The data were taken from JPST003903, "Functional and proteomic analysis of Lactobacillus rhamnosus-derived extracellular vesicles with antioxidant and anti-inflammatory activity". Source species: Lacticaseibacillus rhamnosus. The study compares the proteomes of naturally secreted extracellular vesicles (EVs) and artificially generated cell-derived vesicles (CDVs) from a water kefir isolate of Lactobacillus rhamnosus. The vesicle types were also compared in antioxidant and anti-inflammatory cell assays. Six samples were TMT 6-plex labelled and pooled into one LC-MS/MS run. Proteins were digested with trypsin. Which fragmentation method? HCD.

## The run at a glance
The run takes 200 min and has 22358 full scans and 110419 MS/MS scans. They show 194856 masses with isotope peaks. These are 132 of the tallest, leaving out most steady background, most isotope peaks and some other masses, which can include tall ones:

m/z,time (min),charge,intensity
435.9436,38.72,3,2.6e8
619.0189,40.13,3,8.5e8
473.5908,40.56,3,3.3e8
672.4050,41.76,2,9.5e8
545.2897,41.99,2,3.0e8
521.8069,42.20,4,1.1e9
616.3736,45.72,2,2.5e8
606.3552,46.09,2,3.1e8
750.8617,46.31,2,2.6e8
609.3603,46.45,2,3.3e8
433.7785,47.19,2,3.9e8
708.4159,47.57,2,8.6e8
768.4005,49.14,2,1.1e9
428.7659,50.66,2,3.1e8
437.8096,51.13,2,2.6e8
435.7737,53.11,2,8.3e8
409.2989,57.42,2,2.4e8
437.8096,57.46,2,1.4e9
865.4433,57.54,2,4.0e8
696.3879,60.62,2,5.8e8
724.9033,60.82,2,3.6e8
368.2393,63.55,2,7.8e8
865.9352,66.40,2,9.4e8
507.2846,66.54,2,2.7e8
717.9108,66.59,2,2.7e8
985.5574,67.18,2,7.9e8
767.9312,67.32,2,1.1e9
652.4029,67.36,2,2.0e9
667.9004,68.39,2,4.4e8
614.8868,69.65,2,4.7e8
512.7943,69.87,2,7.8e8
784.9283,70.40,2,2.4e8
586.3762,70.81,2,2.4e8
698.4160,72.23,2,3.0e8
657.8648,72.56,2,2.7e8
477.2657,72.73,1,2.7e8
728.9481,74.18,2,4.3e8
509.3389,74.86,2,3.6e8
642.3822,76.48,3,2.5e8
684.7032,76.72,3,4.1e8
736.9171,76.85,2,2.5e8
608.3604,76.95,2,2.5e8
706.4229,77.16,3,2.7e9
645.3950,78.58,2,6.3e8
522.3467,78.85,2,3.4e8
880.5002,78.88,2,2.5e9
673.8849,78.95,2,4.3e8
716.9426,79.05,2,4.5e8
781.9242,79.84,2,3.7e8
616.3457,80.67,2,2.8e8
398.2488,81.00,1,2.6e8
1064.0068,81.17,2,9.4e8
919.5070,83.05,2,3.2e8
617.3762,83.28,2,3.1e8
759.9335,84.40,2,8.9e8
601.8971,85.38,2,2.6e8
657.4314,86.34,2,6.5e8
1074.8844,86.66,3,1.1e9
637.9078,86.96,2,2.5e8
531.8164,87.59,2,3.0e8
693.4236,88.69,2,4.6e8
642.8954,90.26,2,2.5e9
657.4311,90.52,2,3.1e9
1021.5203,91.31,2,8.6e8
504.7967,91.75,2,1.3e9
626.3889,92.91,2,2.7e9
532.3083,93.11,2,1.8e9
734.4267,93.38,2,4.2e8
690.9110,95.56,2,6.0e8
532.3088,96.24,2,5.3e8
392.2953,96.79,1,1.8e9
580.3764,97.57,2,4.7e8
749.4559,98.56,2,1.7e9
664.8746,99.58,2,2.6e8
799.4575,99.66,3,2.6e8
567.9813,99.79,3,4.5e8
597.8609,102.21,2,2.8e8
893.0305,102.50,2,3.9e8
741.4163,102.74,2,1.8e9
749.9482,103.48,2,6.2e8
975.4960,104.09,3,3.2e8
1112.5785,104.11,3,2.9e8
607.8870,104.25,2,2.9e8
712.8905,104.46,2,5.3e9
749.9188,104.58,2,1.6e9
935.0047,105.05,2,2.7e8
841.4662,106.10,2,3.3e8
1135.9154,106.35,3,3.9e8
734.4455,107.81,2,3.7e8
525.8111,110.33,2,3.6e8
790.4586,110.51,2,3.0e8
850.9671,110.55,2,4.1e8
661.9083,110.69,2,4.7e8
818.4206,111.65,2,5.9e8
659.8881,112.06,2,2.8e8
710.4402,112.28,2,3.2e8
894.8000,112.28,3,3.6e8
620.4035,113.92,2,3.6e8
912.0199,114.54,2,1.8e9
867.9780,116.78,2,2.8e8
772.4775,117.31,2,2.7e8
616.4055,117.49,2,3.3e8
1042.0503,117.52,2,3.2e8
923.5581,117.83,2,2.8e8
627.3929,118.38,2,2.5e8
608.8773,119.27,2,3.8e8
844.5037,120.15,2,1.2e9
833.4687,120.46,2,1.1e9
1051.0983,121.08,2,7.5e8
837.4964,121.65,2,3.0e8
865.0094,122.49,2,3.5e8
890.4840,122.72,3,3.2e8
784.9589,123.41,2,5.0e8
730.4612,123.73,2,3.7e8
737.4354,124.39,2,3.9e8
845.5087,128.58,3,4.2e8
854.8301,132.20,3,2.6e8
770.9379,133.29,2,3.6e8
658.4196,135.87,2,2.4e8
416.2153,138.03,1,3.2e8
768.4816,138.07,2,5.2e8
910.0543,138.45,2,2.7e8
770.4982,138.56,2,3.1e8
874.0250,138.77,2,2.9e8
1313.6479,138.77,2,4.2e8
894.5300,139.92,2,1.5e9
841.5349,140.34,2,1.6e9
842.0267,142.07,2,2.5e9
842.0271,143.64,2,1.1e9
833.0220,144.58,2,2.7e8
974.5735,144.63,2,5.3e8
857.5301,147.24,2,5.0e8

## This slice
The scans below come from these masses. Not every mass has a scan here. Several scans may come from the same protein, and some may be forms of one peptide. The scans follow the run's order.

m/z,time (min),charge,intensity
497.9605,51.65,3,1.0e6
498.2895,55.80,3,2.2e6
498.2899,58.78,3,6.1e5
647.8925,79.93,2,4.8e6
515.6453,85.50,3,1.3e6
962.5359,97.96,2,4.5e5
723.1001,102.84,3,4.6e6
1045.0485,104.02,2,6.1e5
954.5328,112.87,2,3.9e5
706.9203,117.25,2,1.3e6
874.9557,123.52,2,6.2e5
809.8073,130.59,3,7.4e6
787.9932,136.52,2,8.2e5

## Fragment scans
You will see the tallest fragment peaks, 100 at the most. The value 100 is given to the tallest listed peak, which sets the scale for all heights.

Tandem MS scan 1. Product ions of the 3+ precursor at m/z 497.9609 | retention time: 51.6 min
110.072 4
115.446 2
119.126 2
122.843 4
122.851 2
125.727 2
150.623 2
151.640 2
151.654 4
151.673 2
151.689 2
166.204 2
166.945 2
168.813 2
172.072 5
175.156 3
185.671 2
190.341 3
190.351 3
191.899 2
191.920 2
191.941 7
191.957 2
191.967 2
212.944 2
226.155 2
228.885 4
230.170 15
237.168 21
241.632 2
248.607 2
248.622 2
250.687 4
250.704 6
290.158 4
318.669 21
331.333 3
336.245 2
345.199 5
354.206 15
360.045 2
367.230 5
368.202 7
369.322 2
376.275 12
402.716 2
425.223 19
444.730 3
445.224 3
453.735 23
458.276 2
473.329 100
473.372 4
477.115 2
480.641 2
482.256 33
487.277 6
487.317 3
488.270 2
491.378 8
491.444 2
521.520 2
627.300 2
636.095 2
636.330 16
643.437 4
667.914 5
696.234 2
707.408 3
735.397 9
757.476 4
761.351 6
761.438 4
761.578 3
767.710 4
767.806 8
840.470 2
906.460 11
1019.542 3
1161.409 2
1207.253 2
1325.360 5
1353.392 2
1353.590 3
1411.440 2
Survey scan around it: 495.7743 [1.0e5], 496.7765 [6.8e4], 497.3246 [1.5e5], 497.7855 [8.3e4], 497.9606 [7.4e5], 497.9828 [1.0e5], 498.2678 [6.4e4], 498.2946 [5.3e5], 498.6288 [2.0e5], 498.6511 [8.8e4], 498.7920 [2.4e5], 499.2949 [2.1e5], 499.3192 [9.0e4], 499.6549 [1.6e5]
Match: [TMT6plex]-HDPGVNGLPK[TMT6plex] [99%]
Protein: Metallophosphoesterase family protein (HWN39_02480, A0A7Y7QE05)
Interpreted peaks:
imm(H)	110.07
int. NG	172.07
whole tag	230.17
y2(2+)	237.17
b2(2+)	241.63
b3(2+)	290.16
b4(2+)	318.67
b1	367.23
b5(2+)	368.20
y1	376.28
b6(2+)	425.22
b7-H2O(2+)	444.73
b7-NH3(2+)	445.22
b7(2+)	453.74
y2	473.33
b2	482.26
b4	636.33
y4	643.44
a5	707.41
b5	735.40
y5	757.48
b7	906.46
b8	1019.54

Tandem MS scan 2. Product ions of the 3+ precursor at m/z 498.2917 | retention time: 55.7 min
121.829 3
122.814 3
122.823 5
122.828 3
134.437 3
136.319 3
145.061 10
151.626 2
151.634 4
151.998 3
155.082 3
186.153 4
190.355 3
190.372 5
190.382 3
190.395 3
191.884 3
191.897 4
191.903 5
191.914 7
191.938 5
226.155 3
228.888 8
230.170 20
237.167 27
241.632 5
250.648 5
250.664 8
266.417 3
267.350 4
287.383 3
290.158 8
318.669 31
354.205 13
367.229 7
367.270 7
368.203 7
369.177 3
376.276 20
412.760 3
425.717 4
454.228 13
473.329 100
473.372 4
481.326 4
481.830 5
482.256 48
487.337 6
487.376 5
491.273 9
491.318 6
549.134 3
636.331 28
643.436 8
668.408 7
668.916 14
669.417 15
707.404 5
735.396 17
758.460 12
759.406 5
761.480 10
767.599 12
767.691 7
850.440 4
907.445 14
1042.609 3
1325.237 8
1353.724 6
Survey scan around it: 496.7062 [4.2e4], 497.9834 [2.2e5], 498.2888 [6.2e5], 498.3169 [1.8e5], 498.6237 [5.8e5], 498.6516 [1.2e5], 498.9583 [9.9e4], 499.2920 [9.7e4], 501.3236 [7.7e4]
Against scan 1, this peptide measures about 0.99 Da heavier. Shared peaks include scan 1's b4, b4(2+), b5, b5(2+), y1, y2, y2(2+) and y4. Moved by the same mass, divided by the ion's charge: scan 1's b6(2+) to 425.72, b7 to 907.45, b7(2+) to 454.23, y5 to 758.46.
Match: [TMT6plex]-HDPGVN[Deamidated]GLPK[TMT6plex] [99%]
Protein: Metallophosphoesterase family protein (HWN39_02480, A0A7Y7QE05)
Interpreted peaks:
int. PG	155.08
whole tag	230.17
y2(2+)	237.17
b2(2+)	241.63
b3(2+)	290.16
b4(2+)	318.67
b1	367.23
b5(2+)	368.20
int. DPGV	369.18
y1	376.28
b6(2+)	425.72
b7(2+)	454.23
y2	473.33
b2	482.26
b4	636.33
y4	643.44
a5	707.40
b5	735.40
y5	758.46
b7	907.45

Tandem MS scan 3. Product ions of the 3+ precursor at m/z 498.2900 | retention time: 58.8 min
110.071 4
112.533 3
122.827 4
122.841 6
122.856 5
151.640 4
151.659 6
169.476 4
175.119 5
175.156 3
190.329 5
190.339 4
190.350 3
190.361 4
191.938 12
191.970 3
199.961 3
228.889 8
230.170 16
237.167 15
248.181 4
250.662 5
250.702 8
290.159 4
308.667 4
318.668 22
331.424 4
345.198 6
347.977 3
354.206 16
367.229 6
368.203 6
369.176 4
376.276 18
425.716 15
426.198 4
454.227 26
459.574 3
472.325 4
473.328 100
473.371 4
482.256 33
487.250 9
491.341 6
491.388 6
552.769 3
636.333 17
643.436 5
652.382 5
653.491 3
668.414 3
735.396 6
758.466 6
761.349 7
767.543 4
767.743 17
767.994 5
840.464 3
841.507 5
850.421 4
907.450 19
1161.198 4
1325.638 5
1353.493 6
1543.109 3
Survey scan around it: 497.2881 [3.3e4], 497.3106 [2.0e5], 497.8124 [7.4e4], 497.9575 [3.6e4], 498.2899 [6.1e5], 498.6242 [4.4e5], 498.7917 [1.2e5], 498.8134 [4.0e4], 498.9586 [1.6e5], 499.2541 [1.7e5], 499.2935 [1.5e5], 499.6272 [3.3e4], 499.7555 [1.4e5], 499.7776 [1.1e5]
Same precursor as scan 2, but 3 min later. The peaks in common include scan 2's b6(2+), b7, b7(2+), y1, y2, y2(2+), y4 and y5.
Match: [TMT6plex]-HDPGVN[Deamidated]GLPK[TMT6plex] [99%]
Protein: Metallophosphoesterase family protein (HWN39_02480, A0A7Y7QE05)
Interpreted peaks:
imm(H)	110.07
whole tag	230.17
y2(2+)	237.17
b3(2+)	290.16
b4(2+)	318.67
b1	367.23
b5(2+)	368.20
int. DPGV	369.18
y1	376.28
b6(2+)	425.72
int. PGVN[Deamidated]G	426.20
b7(2+)	454.23
y2	473.33
b2	482.26
b4	636.33
y4	643.44
b5	735.40
y5	758.47
b6	850.42
b7	907.45

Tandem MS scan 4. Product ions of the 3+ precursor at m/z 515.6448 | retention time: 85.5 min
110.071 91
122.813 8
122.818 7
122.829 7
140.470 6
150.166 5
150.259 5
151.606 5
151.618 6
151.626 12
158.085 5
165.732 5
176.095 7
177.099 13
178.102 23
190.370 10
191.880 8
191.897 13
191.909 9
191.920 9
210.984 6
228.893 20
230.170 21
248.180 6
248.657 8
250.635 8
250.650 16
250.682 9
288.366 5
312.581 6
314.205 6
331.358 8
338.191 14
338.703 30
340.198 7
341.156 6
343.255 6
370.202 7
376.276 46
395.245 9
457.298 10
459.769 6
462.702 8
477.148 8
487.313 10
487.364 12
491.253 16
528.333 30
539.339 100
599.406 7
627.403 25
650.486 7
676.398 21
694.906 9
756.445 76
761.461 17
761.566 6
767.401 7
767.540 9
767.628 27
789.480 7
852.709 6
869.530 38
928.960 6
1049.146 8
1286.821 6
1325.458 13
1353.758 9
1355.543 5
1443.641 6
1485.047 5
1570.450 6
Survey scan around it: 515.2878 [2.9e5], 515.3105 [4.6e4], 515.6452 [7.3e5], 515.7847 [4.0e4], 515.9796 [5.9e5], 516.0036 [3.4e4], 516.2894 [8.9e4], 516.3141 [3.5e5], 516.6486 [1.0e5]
Match: [TMT6plex]-LNAVELHYK[TMT6plex] [99%]
Protein: Elongation factor 4 (lepA, A0AB74ICM4)
Interpreted peaks:
imm(H)	110.07
whole tag	230.17
y3(2+)	338.70
b1	343.26
y1	376.28
y4(2+)	395.25
b2	457.30
y5(2+)	459.77
b3	528.33
y2	539.34
a4	599.41
b4	627.40
y3	676.40
b5	756.45
y4	789.48
b6	869.53

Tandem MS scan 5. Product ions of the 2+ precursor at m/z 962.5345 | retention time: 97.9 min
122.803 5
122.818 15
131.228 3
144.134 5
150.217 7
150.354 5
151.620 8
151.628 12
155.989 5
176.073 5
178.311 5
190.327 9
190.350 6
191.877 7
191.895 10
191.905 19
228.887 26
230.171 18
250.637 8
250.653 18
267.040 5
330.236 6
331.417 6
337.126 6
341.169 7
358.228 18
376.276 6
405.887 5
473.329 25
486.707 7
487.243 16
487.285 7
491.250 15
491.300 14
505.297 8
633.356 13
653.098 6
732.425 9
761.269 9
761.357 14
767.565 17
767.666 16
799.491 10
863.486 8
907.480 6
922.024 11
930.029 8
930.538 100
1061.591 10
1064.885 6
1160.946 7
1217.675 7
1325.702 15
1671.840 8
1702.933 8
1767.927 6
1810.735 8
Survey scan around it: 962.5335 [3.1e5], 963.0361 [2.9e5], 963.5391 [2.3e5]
Match: [TMT6plex]-QFQVTEVGVM[Oxidation]SPK[TMT6plex] [99%]
Protein: Elongation factor 4 (lepA, A0AB74ICM4)
Interpreted peaks:
whole tag	230.17
a1	330.24
b1	358.23
y1	376.28
y2	473.33
b2-H2O	487.29
b2	505.30
b3	633.36
b4	732.43
y6-CH4SO	799.49
y6	863.49
parent-CH4SO(2+)	930.54
b7	1061.59
b9	1217.68

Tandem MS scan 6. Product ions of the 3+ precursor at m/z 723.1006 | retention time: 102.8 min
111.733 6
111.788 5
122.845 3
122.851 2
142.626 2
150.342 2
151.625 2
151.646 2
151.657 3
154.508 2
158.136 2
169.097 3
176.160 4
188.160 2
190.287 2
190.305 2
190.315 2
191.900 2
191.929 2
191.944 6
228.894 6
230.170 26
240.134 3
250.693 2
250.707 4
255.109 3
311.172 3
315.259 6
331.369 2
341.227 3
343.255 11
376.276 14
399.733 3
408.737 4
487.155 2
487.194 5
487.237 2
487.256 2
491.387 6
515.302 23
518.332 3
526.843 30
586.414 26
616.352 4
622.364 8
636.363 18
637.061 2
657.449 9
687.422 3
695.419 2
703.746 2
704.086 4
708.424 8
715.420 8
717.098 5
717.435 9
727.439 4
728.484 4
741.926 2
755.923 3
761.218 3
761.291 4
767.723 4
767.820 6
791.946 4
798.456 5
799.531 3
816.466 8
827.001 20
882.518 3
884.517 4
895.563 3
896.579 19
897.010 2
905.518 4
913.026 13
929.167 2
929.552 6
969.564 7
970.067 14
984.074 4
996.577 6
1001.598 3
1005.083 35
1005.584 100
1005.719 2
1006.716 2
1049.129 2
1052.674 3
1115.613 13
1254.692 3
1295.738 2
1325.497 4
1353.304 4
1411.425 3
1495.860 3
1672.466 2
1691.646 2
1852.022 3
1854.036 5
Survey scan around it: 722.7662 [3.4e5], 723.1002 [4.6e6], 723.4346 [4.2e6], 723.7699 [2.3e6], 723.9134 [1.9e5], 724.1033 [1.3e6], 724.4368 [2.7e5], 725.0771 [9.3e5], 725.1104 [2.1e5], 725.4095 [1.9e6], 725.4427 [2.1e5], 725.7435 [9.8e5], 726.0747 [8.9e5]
Match: [TMT6plex]-LGDTVTLADRPAAAPLK[TMT6plex] [99%]
Protein: Elongation factor 4 (lepA, A0AB74ICM4)
Interpreted peaks:
whole tag	230.17
int. PAA	240.13
int. PAAA	311.17
a1	315.26
b1	343.26
y1	376.28
b3	515.30
y8-NH3(2+)	518.33
y8(2+)	526.84
y3	586.41
b4	616.35
b10(2+)	636.36
y4	657.45
a5	687.42
b5	715.42
parent-H2O(3+)	717.10
parent-H2O(3+) iso1	717.44
y5	728.48
b13(2+)	755.92
b6-H2O	798.46
y6	799.53
b6	816.47
y14(2+)	827.00
y15(2+)	884.52
y7	896.58
y16(2+)	913.03
b7	929.55
y8	1052.67
b9	1115.61
b10-NH3	1254.69

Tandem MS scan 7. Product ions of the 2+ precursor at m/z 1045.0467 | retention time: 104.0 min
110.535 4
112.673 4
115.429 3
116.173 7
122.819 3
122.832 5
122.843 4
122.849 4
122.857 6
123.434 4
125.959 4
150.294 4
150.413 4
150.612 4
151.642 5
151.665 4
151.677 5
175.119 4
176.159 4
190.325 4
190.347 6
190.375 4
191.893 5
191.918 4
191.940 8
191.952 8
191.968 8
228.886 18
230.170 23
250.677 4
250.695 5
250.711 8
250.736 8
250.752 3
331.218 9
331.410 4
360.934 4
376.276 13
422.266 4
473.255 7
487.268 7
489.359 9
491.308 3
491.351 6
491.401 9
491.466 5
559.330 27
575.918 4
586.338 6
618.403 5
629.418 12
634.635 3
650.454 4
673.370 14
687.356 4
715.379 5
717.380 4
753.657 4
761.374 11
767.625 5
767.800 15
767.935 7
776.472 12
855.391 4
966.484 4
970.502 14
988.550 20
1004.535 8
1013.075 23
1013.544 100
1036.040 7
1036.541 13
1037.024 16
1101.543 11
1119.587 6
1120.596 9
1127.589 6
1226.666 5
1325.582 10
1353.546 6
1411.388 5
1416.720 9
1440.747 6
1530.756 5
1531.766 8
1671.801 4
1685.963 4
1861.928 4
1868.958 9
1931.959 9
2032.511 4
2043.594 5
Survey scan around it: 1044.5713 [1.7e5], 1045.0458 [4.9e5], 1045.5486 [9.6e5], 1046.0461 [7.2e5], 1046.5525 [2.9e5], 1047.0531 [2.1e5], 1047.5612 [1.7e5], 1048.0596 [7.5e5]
Match: [TMT6plex]-TIDNPAEMPDASEIK[TMT6plex] [99%]
Protein: Elongation factor 4 (lepA, A0AB74ICM4)
Interpreted peaks:
whole tag	230.17
b1	331.22
y1	376.28
y2	489.36
b3	559.33
y3	618.40
b4	673.37
y5	776.47
b7	970.50
y7	988.55
parent-H2O(2+)	1036.04
parent-NH3(2+)	1036.54
b8	1101.54
y8	1119.59
y11	1416.72
y12	1530.76
y12 iso1	1531.77

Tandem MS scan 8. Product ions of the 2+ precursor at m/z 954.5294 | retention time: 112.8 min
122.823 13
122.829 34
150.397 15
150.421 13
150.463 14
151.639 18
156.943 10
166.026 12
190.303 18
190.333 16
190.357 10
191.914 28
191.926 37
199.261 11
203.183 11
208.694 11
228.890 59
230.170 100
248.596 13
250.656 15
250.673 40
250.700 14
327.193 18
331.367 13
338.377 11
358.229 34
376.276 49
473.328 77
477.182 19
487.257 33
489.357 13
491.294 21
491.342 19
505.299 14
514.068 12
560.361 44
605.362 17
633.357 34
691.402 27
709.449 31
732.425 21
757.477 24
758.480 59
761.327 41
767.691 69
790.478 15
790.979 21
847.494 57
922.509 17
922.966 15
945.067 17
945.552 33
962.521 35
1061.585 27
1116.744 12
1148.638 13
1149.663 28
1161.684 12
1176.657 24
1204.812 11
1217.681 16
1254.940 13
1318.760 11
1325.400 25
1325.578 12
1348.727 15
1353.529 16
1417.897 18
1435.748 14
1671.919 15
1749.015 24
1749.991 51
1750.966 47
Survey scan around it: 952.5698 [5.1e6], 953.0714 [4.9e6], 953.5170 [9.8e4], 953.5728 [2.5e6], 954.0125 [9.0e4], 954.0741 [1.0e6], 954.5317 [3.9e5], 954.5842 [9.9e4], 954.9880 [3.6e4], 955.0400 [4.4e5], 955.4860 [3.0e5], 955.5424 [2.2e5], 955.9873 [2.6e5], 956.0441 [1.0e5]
Against scan 5, the neutral mass is about 16.01 Da lighter. Shared peaks include scan 5's b1, b2, b3, b4, b7, b9, y1 and y2. Shifted by that mass: scan 5's y6 to 847.49.
Match: [TMT6plex]-QFQVTEVGVMSPK[TMT6plex] [90%]
Protein: Elongation factor 4 (lepA, A0AB74ICM4)
Interpreted peaks:
whole tag	230.17
b1	358.23
y1	376.28
y2	473.33
b2	505.30
y3	560.36
a3	605.36
b3	633.36
y4	691.40
b4	732.43
y5	790.48
y6	847.49
b6	962.52
b7	1061.59
y9	1176.66
b9	1217.68
b10	1348.73
b11	1435.75

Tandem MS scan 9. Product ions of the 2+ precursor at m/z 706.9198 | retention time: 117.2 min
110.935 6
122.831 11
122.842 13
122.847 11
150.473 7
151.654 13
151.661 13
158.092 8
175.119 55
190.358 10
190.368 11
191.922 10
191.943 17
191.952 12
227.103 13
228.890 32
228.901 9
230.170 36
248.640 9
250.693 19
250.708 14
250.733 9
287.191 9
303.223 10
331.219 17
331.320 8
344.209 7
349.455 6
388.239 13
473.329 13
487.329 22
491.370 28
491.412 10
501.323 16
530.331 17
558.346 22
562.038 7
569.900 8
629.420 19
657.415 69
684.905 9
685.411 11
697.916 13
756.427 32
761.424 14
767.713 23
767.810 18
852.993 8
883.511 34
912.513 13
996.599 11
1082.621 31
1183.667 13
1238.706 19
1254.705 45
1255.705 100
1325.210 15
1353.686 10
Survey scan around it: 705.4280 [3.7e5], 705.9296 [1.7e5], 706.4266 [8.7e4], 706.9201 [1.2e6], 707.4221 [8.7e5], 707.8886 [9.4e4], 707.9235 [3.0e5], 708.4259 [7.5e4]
Match: [TMT6plex]-TGLGVPEILER [99%]
Protein: Elongation factor 4 (lepA, A0AB74ICM4)
Interpreted peaks:
y1-NH3	158.09
y1	175.12
whole tag	230.17
a1	303.22
b1	331.22
b2	388.24
a3	473.33
b3	501.32
y4	530.33
b4	558.35
a5	629.42
b5	657.42
parent-H2O(2+)	697.92
y6	756.43
b7	883.51
y8	912.51
b8	996.60
y10	1082.62

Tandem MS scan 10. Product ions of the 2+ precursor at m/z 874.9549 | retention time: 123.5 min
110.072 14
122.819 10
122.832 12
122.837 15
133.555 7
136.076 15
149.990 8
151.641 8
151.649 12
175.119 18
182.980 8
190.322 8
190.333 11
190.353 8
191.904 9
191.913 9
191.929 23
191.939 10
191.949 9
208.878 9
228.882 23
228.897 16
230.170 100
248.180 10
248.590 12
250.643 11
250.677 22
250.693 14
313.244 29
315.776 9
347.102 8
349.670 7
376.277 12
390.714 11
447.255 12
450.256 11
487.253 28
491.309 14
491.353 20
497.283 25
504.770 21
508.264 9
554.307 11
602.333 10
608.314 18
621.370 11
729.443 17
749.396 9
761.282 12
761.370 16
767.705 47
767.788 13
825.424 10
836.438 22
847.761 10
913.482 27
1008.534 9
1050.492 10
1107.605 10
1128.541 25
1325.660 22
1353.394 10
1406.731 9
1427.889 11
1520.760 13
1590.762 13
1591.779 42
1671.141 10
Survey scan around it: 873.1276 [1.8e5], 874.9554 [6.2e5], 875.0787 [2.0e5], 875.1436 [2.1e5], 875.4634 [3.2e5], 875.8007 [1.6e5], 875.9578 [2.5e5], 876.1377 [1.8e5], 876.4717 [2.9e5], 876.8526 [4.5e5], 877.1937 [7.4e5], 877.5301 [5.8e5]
Match: [TMT6plex]-GYASLDYEIIGYR [90%]
Protein: Elongation factor 4 (lepA, A0AB74ICM4)
Interpreted peaks:
imm(Y)	136.08
y1	175.12
whole tag	230.17
b2	450.26
y5	621.37
b6	836.44
y7	913.48
b8	1128.54

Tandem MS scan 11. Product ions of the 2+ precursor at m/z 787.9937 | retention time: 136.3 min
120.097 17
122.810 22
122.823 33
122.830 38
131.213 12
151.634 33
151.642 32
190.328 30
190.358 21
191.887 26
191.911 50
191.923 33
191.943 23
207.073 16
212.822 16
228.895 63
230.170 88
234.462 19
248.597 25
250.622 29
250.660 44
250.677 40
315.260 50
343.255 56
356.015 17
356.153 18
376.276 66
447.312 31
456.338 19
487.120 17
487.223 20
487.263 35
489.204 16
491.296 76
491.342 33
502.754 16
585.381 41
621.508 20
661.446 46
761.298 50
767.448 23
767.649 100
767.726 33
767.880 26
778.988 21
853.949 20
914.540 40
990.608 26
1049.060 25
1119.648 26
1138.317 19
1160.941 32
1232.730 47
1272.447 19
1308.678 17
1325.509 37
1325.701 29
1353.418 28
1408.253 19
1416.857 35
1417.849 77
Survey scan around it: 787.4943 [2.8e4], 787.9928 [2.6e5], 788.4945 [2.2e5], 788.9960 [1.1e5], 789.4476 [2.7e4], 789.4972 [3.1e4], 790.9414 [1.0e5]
Match: [TMT6plex]-ILELTDTIAK[TMT6plex] [99%]
Protein: Elongation factor 4 (lepA, A0AB74ICM4)
Interpreted peaks:
whole tag	230.17
a1	315.26
b1	343.26
y1	376.28
y2	447.31
b2	456.34
b3	585.38
y4	661.45
parent-H2O(2+)	778.99
b6	914.54
y7	990.61
y8	1119.65
y9	1232.73

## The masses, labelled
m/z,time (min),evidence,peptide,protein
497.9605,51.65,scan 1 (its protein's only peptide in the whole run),[TMT6plex]-HDPGVNGLPK[TMT6plex],Metallophosphoesterase family protein (A0A7Y7QE05) (rests on one peptide)
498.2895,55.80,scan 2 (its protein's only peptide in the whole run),[TMT6plex]-HDPGVN[Deamidated]GLPK[TMT6plex],Metallophosphoesterase family protein (A0A7Y7QE05) (rests on one peptide)
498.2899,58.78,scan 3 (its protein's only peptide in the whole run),[TMT6plex]-HDPGVN[Deamidated]GLPK[TMT6plex],Metallophosphoesterase family protein (A0A7Y7QE05) (rests on one peptide)
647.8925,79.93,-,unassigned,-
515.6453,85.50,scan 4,[TMT6plex]-LNAVELHYK[TMT6plex],lepA
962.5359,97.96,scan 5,[TMT6plex]-QFQVTEVGVM[Oxidation]SPK[TMT6plex],lepA
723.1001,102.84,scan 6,[TMT6plex]-LGDTVTLADRPAAAPLK[TMT6plex],lepA
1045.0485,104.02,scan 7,[TMT6plex]-TIDNPAEMPDASEIK[TMT6plex],lepA
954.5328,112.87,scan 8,[TMT6plex]-QFQVTEVGVMSPK[TMT6plex],lepA
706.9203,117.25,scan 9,[TMT6plex]-TGLGVPEILER,lepA
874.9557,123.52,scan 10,[TMT6plex]-GYASLDYEIIGYR,lepA
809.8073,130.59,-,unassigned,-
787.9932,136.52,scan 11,[TMT6plex]-ILELTDTIAK[TMT6plex],lepA

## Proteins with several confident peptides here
- Scans 4, 5, 6, 7, 8, 9, 10 and 11: 7 peptides of Elongation factor 4 (lepA, A0AB74ICM4). These scans cover residues 33-42, 65-73, 174-184, 240-252, 279-295, 392-406 and 474-486 of its 612 residues.